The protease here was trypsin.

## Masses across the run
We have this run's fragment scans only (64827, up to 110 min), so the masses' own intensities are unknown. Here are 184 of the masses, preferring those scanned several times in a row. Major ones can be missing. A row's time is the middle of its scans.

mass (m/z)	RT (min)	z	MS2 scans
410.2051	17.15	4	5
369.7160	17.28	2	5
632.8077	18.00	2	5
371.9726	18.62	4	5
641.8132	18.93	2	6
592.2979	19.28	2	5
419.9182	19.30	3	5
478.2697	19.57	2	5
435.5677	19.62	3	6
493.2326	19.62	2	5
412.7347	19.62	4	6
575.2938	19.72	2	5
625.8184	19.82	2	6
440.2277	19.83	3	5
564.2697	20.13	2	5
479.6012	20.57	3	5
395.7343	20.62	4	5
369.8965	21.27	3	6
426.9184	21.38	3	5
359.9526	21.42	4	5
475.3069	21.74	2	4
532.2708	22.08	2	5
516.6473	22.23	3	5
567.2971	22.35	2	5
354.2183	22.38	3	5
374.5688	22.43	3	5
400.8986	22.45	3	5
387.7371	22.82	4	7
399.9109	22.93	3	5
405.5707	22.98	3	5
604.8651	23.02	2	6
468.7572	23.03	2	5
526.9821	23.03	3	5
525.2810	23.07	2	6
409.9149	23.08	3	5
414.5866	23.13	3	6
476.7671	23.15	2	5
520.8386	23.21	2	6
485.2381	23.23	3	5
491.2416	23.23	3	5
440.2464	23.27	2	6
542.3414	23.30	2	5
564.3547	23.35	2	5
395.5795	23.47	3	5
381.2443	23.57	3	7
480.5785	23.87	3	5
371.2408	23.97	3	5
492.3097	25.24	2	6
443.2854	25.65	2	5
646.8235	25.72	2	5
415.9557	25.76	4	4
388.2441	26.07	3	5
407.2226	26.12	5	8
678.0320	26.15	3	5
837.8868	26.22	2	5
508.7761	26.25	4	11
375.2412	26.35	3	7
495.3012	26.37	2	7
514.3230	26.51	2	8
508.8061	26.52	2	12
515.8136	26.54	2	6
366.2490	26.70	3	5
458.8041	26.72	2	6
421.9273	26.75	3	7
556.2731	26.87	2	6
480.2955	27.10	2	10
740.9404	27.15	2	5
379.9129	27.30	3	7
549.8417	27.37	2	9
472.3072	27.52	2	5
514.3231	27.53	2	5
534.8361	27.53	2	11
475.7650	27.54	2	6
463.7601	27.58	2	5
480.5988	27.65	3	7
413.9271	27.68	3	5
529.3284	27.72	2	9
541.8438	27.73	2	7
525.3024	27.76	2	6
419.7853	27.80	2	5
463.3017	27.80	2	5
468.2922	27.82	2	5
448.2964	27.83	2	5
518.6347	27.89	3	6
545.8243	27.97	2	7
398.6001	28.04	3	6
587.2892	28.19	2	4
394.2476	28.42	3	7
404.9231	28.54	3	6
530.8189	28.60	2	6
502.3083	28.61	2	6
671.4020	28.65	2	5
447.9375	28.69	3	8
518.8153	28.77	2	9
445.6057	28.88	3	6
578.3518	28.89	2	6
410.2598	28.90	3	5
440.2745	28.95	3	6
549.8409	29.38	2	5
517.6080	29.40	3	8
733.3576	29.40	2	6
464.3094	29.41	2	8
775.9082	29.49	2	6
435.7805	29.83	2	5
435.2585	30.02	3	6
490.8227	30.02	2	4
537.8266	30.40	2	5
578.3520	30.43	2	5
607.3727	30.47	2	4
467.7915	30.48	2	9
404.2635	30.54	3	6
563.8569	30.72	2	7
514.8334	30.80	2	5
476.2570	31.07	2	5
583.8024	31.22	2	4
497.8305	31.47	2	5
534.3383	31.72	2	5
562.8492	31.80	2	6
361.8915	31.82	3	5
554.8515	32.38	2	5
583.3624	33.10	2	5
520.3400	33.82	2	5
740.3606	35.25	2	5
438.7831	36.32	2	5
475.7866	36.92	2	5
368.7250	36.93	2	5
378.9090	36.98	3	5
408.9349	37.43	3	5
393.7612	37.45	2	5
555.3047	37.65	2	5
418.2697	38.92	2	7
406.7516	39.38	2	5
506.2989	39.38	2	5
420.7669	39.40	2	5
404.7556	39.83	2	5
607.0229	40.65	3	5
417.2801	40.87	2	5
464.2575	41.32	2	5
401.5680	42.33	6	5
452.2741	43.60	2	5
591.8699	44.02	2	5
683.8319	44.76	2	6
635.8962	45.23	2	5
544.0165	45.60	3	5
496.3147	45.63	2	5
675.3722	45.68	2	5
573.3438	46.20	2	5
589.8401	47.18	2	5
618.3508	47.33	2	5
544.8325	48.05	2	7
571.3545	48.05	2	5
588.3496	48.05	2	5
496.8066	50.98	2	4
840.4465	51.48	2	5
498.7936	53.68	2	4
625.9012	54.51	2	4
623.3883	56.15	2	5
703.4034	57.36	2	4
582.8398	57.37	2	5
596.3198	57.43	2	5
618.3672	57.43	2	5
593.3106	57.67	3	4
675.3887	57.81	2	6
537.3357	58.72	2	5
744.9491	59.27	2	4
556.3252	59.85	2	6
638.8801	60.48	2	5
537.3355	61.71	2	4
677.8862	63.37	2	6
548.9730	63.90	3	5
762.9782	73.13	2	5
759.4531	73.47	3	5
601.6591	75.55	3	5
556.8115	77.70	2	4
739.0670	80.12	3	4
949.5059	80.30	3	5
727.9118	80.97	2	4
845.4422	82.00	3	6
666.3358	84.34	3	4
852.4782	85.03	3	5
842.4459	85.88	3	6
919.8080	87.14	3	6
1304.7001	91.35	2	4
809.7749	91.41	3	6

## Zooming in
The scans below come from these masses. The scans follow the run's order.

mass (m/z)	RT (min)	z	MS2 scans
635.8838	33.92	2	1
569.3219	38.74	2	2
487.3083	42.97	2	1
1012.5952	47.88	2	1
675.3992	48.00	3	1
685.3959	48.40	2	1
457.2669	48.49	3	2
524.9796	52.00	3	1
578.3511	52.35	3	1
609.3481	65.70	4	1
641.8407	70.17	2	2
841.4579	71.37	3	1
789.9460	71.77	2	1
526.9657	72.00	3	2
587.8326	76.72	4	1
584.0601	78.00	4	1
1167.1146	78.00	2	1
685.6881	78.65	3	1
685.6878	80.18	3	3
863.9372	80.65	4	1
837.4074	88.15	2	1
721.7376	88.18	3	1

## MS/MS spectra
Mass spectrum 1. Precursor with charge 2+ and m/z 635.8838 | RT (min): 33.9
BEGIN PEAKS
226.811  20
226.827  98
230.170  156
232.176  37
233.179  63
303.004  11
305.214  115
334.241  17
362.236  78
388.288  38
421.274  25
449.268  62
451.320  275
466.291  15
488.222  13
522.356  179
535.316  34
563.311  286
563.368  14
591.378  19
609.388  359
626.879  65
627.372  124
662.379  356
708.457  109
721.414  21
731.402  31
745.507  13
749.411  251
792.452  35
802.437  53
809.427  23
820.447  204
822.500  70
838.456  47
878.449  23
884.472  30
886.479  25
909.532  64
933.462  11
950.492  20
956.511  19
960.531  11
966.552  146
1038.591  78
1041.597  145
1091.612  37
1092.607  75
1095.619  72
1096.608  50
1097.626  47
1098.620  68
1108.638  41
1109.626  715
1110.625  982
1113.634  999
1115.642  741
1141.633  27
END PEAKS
Matches:
#1 [TMTpro]-GSNVSAK[TMTpro] (very strong)
Peak annotations:
451.320: y1
522.356: y2
609.388: y3
708.457: y4
822.500: y5
909.532: y6
362.236: b1
449.268: b2
563.311: b3
662.379: b4
749.411: b5
820.447: b6
591.378: y3-H2O
731.402: b5-H2O
802.437: b6-H2O
334.241: a1
421.274: a2
535.316: a3
721.414: a5
792.452: a6
626.879: p-H2O^2+
627.372: p-NH3^2+
305.214: whole tag

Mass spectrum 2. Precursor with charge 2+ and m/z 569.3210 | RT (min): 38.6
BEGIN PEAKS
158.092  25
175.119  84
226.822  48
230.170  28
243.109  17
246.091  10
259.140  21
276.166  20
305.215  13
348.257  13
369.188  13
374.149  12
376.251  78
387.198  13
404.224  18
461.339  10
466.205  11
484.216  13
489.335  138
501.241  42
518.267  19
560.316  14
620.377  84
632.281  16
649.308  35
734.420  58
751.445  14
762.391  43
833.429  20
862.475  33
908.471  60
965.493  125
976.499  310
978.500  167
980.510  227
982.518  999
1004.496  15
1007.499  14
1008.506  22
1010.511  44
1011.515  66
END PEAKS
Matches:
#1 [TMTpro]-AIMNQTR (very strong)
Peak annotations:
175.119: y1
276.166: y2
404.224: y3
518.267: y4
649.308: y5
762.391: y6
376.251: b1
489.335: b2
620.377: b3
734.420: b4
862.475: b5
158.092: y1-NH3
259.140: y2-NH3
387.198: y3-NH3
501.241: y4-NH3
632.281: y5-NH3
348.257: a1
461.339: a2
560.316: p-H2O^2+
374.149: internal-MNQ
305.215: whole tag

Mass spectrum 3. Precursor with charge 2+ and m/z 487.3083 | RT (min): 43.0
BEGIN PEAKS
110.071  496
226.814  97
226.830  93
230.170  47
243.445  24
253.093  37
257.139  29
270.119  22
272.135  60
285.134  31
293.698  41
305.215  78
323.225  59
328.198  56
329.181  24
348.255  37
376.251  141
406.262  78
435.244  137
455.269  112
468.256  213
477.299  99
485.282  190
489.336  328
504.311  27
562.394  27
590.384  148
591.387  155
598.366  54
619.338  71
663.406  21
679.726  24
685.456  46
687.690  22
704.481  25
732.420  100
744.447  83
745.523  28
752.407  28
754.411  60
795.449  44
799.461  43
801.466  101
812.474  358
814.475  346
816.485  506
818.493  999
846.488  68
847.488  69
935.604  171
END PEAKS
Matches:
#1 [TMTpro]-AIPVGGR (strong)
Peak annotations:
485.282: y5
598.366: y6
376.251: b1
489.336: b2
685.456: b4
272.135: y3-NH3
468.256: y5-NH3
348.255: a1
305.215: whole tag

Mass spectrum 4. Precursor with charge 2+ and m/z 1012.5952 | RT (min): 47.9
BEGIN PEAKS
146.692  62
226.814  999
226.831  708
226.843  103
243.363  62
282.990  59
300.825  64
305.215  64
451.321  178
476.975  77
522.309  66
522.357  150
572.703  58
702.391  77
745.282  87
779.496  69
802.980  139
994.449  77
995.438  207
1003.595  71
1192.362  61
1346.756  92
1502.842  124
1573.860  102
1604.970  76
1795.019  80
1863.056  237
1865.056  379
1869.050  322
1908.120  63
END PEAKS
Matches:
#1 [TMTpro]-DK[TMTpro]ETYTGVAK[TMTpro] (very strong)
Peak annotations:
451.321: y1
522.357: y2
779.496: y5
522.309: y7^2+
1604.970: y9
802.980: y9^2+
1346.756: b6
702.391: b7^2+
1502.842: b8
1573.860: b9
1003.595: p-H2O^2+
305.215: whole tag

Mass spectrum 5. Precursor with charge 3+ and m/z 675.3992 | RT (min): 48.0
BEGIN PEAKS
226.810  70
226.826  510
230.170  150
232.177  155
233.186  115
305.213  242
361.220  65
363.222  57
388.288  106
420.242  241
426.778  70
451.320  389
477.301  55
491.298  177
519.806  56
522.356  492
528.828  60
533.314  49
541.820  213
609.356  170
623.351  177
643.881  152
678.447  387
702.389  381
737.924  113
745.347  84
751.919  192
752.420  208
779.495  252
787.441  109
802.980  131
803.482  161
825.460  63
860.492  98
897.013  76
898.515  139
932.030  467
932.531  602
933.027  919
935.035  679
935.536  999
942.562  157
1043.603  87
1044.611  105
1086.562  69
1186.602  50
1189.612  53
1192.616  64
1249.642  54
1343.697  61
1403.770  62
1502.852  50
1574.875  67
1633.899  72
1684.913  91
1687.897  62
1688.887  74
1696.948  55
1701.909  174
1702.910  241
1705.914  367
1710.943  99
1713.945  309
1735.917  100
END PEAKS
Same neutral mass as scan 4, in a different charge state and at about the same time. The peaks in common include scan 4's b7^2+, b8, y1, y2, y5 and y9^2+.
Matches:
#1 [TMTpro]-DK[TMTpro]ETYTGVAK[TMTpro] (very strong)
Peak annotations:
451.320: y1
522.356: y2
678.447: y4
779.495: y5
942.562: y6
1043.603: y7
802.980: y9^2+
420.242: b1
426.778: b2^2+
491.298: b3^2+
541.820: b4^2+
623.351: b5^2+
1403.770: b7
702.389: b7^2+
1502.852: b8
751.919: b8^2+
787.441: b9^2+
533.314: b4-NH3^2+
305.213: whole tag
752.420: b8^2+ isotope
803.482: y9^2+ isotope
1044.611: y7 isotope

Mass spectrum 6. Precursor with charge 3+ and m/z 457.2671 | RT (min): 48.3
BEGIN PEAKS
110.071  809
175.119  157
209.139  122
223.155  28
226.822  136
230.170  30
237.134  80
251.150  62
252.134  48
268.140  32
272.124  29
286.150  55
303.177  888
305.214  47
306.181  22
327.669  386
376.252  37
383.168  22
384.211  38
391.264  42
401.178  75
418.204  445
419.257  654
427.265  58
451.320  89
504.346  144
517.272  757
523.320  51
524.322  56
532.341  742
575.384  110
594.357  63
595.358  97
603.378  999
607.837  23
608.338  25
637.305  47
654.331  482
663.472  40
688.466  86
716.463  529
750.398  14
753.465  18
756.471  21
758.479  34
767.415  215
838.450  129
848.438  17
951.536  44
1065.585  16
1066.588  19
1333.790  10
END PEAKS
Matches:
#1 [TMTpro]-NLALHVDGAR (very strong)
Peak annotations:
175.119: y1
303.177: y3
418.204: y4
517.272: y5
654.331: y6
327.669: y6^2+
767.415: y7
384.211: y7^2+
838.450: y8
951.536: y9
419.257: b1
532.341: b2
603.378: b3
716.463: b4
427.265: b5^2+
286.150: y3-NH3
401.178: y4-NH3
637.305: y6-NH3
391.264: a1
504.346: a2
575.384: a3
688.466: a4
209.139: internal-HV-CO
223.155: internal-LH-CO
237.134: internal-HV
251.150: internal-LH
272.124: internal-VDG
110.071: imm H
305.214: whole tag

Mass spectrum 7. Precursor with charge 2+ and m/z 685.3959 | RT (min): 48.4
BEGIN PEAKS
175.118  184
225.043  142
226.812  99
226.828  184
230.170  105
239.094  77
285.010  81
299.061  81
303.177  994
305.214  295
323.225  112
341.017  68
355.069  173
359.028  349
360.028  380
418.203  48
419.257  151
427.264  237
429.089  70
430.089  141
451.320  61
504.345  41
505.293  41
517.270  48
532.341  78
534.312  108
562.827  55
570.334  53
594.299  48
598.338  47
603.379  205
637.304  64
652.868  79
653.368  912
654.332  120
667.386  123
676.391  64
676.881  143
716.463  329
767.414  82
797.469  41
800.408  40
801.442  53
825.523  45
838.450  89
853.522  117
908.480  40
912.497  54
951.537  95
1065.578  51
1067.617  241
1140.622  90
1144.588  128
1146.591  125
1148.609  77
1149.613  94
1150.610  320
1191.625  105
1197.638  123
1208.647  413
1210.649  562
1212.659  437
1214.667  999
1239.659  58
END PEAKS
The same neutral mass as scan 6, at another charge and at about the same time. Shared peaks include that scan's y1, y3, y4, y5, y6, y7, y8 and y9.
Matches:
#1 [TMTpro]-NLALHVDGAR (very strong)
Peak annotations:
175.118: y1
303.177: y3
418.203: y4
517.270: y5
654.332: y6
767.414: y7
838.450: y8
951.537: y9
419.257: b1
532.341: b2
603.379: b3
716.463: b4
853.522: b5
427.264: b5^2+
1067.617: b7
534.312: b7^2+
562.827: b8^2+
598.338: b9^2+
637.304: y6-NH3
504.345: a2
825.523: a5
676.391: p-H2O^2+
676.881: p-NH3^2+
305.214: whole tag

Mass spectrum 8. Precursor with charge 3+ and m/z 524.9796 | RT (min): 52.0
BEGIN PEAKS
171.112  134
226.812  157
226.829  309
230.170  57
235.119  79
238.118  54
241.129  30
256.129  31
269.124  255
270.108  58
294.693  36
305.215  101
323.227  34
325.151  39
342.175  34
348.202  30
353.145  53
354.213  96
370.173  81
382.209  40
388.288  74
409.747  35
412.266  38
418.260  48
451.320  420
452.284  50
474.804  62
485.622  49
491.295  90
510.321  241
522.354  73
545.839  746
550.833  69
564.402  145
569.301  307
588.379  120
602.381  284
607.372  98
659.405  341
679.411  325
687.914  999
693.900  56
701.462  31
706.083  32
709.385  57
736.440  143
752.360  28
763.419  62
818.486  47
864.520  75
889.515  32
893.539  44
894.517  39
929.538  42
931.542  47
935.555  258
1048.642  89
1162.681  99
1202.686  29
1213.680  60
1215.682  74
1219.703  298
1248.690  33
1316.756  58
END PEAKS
Matches:
#1 TPGNIAAIRPMK[TMTpro] (very strong)
Peak annotations:
451.320: y1
679.411: y3
418.260: y4^2+
474.804: y5^2+
510.321: y6^2+
545.839: y7^2+
602.381: y8^2+
659.405: y9^2+
687.914: y10^2+
736.440: y11^2+
491.295: y11^3+
256.129: b3
370.173: b4
894.517: b9
818.486: y4-NH3
409.747: y4-NH3^2+
238.118: b3-H2O
353.145: b4-NH3
171.112: a2
342.175: a4
269.124: internal-PGN
382.209: internal-PGNI
412.266: internal-AAIR
305.215: whole tag

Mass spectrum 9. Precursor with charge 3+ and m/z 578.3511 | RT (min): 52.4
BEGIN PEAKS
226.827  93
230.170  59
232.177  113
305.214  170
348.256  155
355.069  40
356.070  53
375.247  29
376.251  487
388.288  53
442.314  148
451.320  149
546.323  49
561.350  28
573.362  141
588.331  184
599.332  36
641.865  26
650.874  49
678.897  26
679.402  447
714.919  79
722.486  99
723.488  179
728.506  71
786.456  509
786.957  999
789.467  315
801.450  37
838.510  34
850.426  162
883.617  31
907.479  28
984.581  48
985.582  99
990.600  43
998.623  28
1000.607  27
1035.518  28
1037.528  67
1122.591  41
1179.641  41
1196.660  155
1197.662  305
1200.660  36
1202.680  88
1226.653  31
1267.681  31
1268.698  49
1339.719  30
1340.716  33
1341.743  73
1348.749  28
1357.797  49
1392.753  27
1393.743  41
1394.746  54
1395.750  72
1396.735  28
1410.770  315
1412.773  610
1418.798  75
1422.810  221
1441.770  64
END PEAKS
Matches:
#1 [TMTpro]-APDFDK[TMTpro]K[TMTpro] (strong)
Peak annotations:
451.320: y1
883.617: y2
442.314: y2^2+
573.362: y4^2+
1357.797: y6
679.402: y6^2+
376.251: b1
588.331: b3
850.426: b5
641.865: b6^2+
348.256: a1
907.479: internal-PDFDK[TMTpro]
305.214: whole tag

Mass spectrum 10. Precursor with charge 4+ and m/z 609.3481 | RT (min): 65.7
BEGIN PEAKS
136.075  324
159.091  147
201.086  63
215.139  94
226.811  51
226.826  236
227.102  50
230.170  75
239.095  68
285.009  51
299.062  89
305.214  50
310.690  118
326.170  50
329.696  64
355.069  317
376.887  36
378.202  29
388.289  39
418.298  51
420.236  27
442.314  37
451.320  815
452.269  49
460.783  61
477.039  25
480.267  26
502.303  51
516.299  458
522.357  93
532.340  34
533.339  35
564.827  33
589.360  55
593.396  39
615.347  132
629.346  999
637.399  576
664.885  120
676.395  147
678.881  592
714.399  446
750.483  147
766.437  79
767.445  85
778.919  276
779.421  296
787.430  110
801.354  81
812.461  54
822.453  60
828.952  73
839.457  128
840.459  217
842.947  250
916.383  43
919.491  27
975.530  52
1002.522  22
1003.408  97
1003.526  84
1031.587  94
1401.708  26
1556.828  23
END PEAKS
Matches:
#1 [TMTpro]-RLNSQQPEVAEQLWK[TMTpro] (very strong)
Peak annotations:
451.320: y1
637.399: y2
750.483: y3
452.269: b5^2+
1031.587: b6
516.299: b6^2+
564.827: b7^2+
629.346: b8^2+
678.881: b9^2+
714.399: b10^2+
1556.828: b11
778.919: b11^2+
842.947: b12^2+
310.690: y2-NH3^2+
201.086: internal-AE
227.102: internal-PE
326.170: internal-PEV
159.091: imm W
305.214: whole tag
779.421: b11^2+ isotope

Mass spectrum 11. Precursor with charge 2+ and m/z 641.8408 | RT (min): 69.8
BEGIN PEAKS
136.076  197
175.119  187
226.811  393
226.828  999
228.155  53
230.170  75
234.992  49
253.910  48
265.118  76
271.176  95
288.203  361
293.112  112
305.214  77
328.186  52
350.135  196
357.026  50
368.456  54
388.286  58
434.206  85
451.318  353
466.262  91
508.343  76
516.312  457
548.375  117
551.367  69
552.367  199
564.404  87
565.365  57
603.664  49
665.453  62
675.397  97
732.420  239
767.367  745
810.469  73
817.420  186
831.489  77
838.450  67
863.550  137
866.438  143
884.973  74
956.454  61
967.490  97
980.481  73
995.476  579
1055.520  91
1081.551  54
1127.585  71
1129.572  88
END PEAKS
Matches: no confident match

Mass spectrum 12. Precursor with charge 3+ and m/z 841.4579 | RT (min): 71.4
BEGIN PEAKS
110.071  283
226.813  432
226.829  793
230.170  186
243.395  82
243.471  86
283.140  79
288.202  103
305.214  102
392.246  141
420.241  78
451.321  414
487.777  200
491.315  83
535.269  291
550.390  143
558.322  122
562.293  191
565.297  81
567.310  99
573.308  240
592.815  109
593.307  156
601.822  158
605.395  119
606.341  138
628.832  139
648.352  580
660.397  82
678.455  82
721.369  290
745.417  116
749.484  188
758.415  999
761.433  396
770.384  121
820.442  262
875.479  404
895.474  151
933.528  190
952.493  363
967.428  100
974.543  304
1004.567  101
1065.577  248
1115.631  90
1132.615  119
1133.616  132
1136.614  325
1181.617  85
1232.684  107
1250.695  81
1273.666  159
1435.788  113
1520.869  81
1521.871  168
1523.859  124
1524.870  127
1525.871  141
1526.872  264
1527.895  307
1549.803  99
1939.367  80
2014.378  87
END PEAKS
Matches:
#1 [TMTpro]-DDILNVNGGAIALGHPVGATGTR (very strong)
Peak annotations:
562.293: y6
758.415: y8
895.474: y9
952.493: y10
1065.577: y11
1136.614: y12
420.241: b1
535.269: b2
648.352: b3
761.433: b4
875.479: b5
974.543: b6
1273.666: b10
1232.684: y13-NH3
392.246: a1
110.071: imm H
305.214: whole tag

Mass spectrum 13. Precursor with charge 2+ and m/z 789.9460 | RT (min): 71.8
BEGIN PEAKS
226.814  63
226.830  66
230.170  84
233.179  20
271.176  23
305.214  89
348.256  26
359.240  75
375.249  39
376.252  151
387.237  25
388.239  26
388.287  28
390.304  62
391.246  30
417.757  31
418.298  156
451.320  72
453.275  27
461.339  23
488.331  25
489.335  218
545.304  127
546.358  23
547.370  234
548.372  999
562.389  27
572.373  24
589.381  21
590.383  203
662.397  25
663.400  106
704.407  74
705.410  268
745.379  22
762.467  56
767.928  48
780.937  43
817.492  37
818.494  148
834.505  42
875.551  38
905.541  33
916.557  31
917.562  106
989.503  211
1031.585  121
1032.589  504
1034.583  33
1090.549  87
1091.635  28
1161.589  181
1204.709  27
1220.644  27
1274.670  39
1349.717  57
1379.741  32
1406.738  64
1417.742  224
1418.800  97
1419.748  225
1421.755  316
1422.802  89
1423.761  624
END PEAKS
Matches:
#1 [TMTpro]-LATPFAEDAALR (moderate)
#2 [TMTpro]-LATPFAEGEALR (very weak)
Different peptides fit this precursor.
Peak annotations (best match):
359.240: y3
545.304: y5
745.379: y7
989.503: y9
1090.549: y10
1161.589: y11
418.298: b1
489.335: b2
590.383: b3
834.505: b5
905.541: b6
1034.583: b7
1220.644: b9
271.176: y2-NH3
572.373: b3-H2O
390.304: a1
461.339: a2
562.389: a3
780.937: p-H2O^2+
305.214: whole tag

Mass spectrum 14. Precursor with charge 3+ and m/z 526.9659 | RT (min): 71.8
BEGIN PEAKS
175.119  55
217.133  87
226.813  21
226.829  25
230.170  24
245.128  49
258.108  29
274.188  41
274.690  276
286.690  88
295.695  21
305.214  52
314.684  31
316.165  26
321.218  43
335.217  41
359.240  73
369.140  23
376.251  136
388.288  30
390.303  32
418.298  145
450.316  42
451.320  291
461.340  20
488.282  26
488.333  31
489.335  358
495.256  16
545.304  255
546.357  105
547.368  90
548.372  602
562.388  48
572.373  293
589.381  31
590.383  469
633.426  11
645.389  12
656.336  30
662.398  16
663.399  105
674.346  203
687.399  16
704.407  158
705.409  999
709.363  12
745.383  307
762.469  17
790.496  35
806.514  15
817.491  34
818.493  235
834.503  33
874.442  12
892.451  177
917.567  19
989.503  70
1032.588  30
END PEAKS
Matches:
#1 [TMTpro]-LATPFAEGEALR (very strong)
Peak annotations:
175.119: y1
359.240: y3
488.282: y4
545.304: y5
674.346: y6
745.383: y7
892.451: y8
989.503: y9
495.256: y9^2+
418.298: b1
489.335: b2
590.383: b3
834.503: b5
656.336: y6-H2O
874.442: y8-H2O
572.373: b3-H2O
390.303: a1
461.340: a2
562.388: a3
806.514: a5
258.108: internal-AEG
316.165: internal-PFA
305.214: whole tag

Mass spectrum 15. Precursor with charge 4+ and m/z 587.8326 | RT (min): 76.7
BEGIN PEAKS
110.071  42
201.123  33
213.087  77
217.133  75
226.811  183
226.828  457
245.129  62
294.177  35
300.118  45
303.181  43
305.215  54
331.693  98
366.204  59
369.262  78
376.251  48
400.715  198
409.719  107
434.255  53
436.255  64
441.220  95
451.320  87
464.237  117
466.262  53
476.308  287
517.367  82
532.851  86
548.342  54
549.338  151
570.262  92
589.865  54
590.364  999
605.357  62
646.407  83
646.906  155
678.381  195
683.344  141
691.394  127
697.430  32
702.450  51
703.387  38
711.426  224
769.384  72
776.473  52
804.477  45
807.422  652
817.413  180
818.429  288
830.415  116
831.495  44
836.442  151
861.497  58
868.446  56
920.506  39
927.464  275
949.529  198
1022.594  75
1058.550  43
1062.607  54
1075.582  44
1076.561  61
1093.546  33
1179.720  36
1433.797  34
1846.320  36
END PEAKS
Matches:
#1 [TMTpro]-K[TMTpro]VDIDIEPFLEHER (very strong)
Peak annotations:
441.220: y3
570.262: y4
683.344: y5
830.415: y6
927.464: y7
464.237: y7^2+
369.262: b1^2+
476.308: b3^2+
532.851: b4^2+
1179.720: b5
590.364: b5^2+
646.906: b6^2+
711.426: b7^2+
110.071: imm H
305.215: whole tag

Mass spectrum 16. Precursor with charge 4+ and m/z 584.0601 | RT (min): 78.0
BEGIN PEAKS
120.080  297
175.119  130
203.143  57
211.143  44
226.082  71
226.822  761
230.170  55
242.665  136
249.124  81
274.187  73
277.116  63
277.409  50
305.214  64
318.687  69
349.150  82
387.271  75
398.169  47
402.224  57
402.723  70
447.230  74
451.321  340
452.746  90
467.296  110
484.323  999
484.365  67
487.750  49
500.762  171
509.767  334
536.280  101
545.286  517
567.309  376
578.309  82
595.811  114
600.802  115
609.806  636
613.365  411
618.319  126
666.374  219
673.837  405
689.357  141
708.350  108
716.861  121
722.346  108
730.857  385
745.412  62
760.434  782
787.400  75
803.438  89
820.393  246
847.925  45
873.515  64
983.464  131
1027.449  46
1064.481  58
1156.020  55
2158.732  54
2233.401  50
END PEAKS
Matches:
#1 [TMTpro]-FDVHTNAEQNLFEPIVR (very strong)
Peak annotations:
175.119: y1
274.187: y2
387.271: y3
484.323: y4
242.665: y4^2+
613.365: y5
760.434: y6
873.515: y7
567.309: b2
666.374: b3
803.438: b4
402.224: b4^2+
452.746: b5^2+
509.767: b6^2+
545.286: b7^2+
609.806: b8^2+
673.837: b9^2+
730.857: b10^2+
787.400: b11^2+
467.296: y4-NH3
500.762: b6-H2O^2+
536.280: b7-H2O^2+
600.802: b8-H2O^2+
722.346: b10-NH3^2+
211.143: internal-PI
249.124: internal-FE-CO
277.116: internal-FE
120.080: imm F
305.214: whole tag

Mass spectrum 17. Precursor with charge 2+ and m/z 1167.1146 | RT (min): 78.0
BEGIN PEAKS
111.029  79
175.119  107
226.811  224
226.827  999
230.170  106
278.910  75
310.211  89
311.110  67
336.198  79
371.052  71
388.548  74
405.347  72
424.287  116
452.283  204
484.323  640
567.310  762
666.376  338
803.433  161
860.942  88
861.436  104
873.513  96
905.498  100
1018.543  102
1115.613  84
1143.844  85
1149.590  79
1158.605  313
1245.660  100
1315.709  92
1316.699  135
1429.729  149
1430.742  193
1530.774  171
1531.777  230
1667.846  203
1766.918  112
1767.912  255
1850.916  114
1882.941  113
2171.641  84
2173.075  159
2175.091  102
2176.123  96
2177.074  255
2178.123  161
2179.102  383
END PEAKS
Same neutral mass as scan 16, in a different charge state and at about the same time. Recurring here: scan 16's b2, b3, b4, y1, y4 and y7.
Matches:
#1 [TMTpro]-FDVHTNAEQNLFEPIVR (very strong)
Peak annotations:
175.119: y1
484.323: y4
873.513: y7
1115.613: y9
1315.709: y11
1429.729: y12
1530.774: y13
1667.846: y14
1766.918: y15
452.283: b1
567.310: b2
666.376: b3
803.433: b4
1018.543: b6
860.942: b12^2+
424.287: a1
1158.605: p-NH3^2+
310.211: internal-PIV
861.436: b12^2+ isotope
1430.742: y12 isotope
1531.777: y13 isotope

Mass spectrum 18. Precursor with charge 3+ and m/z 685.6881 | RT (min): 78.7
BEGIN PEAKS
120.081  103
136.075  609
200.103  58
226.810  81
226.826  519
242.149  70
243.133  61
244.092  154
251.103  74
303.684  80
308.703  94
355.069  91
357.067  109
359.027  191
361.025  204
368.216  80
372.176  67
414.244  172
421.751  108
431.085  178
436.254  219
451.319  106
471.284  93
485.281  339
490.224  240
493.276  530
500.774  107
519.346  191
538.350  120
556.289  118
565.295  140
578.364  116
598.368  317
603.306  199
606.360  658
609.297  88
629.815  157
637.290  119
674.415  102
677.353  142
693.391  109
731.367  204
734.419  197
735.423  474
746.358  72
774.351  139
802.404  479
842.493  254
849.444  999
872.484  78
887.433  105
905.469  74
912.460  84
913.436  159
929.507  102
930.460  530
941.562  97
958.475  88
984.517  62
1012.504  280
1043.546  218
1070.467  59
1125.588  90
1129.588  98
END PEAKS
Matches:
#1 [TMTpro]-MGLQN[Deamidated]YLQAQIREEG (very strong)
Peak annotations:
490.224: y4
603.306: y5
731.367: y6
802.404: y7
930.460: y8
1043.546: y9
436.254: b1
493.276: b2
606.360: b3
734.419: b4
849.444: b5
1012.504: b6
1125.588: b7
912.460: y8-H2O
913.436: y8-NH3
578.364: a3
984.517: a6
200.103: internal-QA
242.149: internal-LQ
244.092: internal-QN[Deamidated]
136.075: imm Y

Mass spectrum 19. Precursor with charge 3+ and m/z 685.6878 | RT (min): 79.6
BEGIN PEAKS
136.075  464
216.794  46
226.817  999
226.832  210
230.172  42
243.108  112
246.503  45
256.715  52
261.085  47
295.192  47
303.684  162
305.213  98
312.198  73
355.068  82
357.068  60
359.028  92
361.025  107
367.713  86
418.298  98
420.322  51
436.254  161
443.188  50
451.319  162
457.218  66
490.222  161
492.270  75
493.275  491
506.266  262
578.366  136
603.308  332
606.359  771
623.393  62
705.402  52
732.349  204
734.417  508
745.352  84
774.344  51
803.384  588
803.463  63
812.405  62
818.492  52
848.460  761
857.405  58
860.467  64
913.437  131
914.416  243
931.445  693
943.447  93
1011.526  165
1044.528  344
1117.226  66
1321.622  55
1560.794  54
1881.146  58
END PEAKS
The same precursor as scan 18. A modification may sit on another residue here, which would move the fragments between the two sites. Recurring here: scan 18's b1, b2, b3, b4, y4 and y5.
Matches:
#1 [TMTpro]-MGLQNYLQAQ[Deamidated]IREEG (very strong)
Peak annotations:
490.222: y4
603.308: y5
732.349: y6
803.384: y7
931.445: y8
1044.528: y9
436.254: b1
493.275: b2
606.359: b3
734.417: b4
848.460: b5
1011.526: b6
913.437: y8-H2O
914.416: y8-NH3
457.218: y8-H2O^2+
578.366: a3
243.108: internal-QN
136.075: imm Y
305.213: whole tag

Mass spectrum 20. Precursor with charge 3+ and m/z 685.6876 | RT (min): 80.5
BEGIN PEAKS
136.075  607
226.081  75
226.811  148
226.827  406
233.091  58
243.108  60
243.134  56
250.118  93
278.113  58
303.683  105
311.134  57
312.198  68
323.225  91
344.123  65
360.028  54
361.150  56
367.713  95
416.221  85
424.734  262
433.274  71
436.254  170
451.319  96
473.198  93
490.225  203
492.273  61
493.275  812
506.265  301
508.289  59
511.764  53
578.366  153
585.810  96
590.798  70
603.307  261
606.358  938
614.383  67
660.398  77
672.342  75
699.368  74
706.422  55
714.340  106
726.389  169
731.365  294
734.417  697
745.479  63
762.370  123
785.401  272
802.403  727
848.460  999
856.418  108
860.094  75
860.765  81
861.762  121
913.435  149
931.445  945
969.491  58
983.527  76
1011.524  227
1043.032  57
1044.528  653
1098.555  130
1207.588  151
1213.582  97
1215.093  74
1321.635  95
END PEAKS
Same precursor as scan 19. A modification may sit on another residue here, which would move the fragments between the two sites. The peaks in common include scan 19's b3, b4, b5, b6, y4, y5, y8 and y9.
Matches:
#1 [TMTpro]-MGLQNYLQ[Deamidated]AQIREEG (very strong)
Peak annotations:
490.225: y4
603.307: y5
731.365: y6
802.403: y7
931.445: y8
1044.528: y9
1207.588: y10
1321.635: y11
436.254: b1
493.275: b2
606.358: b3
734.417: b4
848.460: b5
1011.524: b6
473.198: y4-NH3
714.340: y6-NH3
913.435: y8-H2O
578.366: a3
706.422: a4
983.527: a6
243.108: internal-QN
243.134: internal-LQ[Deamidated]
250.118: internal-NY-CO
278.113: internal-NY
136.075: imm Y

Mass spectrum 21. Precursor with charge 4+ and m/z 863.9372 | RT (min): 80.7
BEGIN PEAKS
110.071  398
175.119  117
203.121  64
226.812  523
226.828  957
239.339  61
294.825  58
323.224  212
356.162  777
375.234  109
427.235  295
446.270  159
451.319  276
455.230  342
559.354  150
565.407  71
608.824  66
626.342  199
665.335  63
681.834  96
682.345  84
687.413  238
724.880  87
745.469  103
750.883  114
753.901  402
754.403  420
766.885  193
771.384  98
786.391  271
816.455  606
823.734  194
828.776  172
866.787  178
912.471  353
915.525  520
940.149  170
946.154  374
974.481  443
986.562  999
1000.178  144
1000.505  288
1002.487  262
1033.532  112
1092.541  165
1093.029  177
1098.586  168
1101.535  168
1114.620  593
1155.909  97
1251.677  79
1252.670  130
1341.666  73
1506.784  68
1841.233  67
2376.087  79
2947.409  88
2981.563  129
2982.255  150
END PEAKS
Matches:
#1 [TMTpro]-Q[Ammonia-loss]IMVYTHDSIGLGEDGPTHQAVEQLASLR (weak)
Peak annotations:
175.119: y1
375.234: y3
446.270: y4
559.354: y5
687.413: y6
816.455: y7
915.525: y8
986.562: y9
1114.620: y10
1251.677: y11
626.342: y11^2+
1506.784: y14
753.901: y14^2+
681.834: b9^2+
766.885: b11^2+
1002.487: b16^2+
1101.535: b18^2+
1092.541: b18-H2O^2+
1093.029: b18-NH3^2+
110.071: imm H
754.403: y14^2+ isotope

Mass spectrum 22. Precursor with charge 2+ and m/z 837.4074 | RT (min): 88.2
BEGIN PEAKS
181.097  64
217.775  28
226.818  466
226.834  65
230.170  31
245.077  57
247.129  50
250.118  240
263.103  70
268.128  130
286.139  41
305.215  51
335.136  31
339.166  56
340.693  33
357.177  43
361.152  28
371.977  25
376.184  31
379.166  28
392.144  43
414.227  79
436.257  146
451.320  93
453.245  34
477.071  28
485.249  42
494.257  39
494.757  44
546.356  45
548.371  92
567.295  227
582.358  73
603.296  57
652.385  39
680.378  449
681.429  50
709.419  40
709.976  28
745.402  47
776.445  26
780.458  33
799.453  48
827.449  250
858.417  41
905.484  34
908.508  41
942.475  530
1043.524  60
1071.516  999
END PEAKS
Matches:
#1 [TMTpro]-MMLFDEPTSALD (very strong)
Peak annotations:
247.129: y2
603.296: y6
436.257: b1
567.295: b2
680.378: b3
827.449: b4
942.475: b5
1071.516: b6
652.385: a3
799.453: a4
1043.524: a6
245.077: internal-DE
263.103: internal-FD
268.128: internal-PTS-H2O
286.139: internal-PTS
357.177: internal-PTSA
376.184: internal-LFD
392.144: internal-FDE
305.215: whole tag

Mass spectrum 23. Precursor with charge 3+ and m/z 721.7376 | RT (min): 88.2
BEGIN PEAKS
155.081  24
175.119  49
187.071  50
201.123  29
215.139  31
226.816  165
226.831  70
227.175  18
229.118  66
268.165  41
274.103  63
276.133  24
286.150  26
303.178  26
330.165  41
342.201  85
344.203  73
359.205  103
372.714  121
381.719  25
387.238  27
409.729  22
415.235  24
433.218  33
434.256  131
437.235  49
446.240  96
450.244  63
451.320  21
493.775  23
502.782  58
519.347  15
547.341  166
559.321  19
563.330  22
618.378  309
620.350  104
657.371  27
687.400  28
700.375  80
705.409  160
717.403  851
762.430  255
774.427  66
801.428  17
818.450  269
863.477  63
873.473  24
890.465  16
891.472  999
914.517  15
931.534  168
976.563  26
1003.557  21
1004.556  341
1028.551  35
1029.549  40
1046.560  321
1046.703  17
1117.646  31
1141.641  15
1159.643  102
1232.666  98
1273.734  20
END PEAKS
Matches:
#1 [TMTpro]-ELASGELIDLTPGLFQR (very strong)
Peak annotations:
175.119: y1
303.178: y2
450.244: y3
563.330: y4
620.350: y5
717.403: y6
359.205: y6^2+
818.450: y7
409.729: y7^2+
931.534: y8
1046.560: y9
1159.643: y10
434.256: b1
547.341: b2
618.378: b3
705.409: b4
762.430: b5
891.472: b6
1004.556: b7
1117.646: b8
1232.666: b9
286.150: y2-NH3
433.218: y3-NH3
700.375: y6-NH3
801.428: y7-NH3
1028.551: y9-H2O
1141.641: y10-H2O
687.400: b4-H2O
519.347: a2
863.477: a6
976.563: a7
155.081: internal-PG
187.071: internal-GE
201.123: internal-ID-CO
215.139: internal-LT
227.175: internal-LI
229.118: internal-ID
268.165: internal-PGL
274.103: internal-SGE
276.133: internal-FQ
330.165: internal-DLT
342.201: internal-LID
415.235: internal-PGLF
446.240: internal-GLFQ
1029.549: y9-H2O isotope

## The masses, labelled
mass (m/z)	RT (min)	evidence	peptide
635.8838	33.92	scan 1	[TMTpro]-GSNVSAK[TMTpro]
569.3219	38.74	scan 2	[TMTpro]-AIMNQTR
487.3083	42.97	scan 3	[TMTpro]-AIPVGGR
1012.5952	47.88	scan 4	[TMTpro]-DK[TMTpro]ETYTGVAK[TMTpro]
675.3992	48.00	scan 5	[TMTpro]-DK[TMTpro]ETYTGVAK[TMTpro]
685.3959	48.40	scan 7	[TMTpro]-NLALHVDGAR
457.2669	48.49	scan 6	[TMTpro]-NLALHVDGAR
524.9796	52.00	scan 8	TPGNIAAIRPMK[TMTpro]
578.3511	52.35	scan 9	[TMTpro]-APDFDK[TMTpro]K[TMTpro]
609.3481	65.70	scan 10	[TMTpro]-RLNSQQPEVAEQLWK[TMTpro]
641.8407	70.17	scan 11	unlabelled
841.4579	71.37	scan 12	[TMTpro]-DDILNVNGGAIALGHPVGATGTR
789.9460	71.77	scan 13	[TMTpro]-LATPFAEDAALR (uncertain)
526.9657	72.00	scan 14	[TMTpro]-LATPFAEGEALR
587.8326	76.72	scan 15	[TMTpro]-K[TMTpro]VDIDIEPFLEHER
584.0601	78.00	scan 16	[TMTpro]-FDVHTNAEQNLFEPIVR
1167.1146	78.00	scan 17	[TMTpro]-FDVHTNAEQNLFEPIVR
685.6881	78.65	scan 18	[TMTpro]-MGLQN[Deamidated]YLQAQIREEG
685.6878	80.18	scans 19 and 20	[TMTpro]-MGLQNYLQ[Deamidated]AQIREEG
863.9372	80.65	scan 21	[TMTpro]-Q[Ammonia-loss]IMVYTHDSIGLGEDGPTHQAVEQLASLR (uncertain)
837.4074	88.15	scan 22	[TMTpro]-MMLFDEPTSALD
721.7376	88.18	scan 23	[TMTpro]-ELASGELIDLTPGLFQR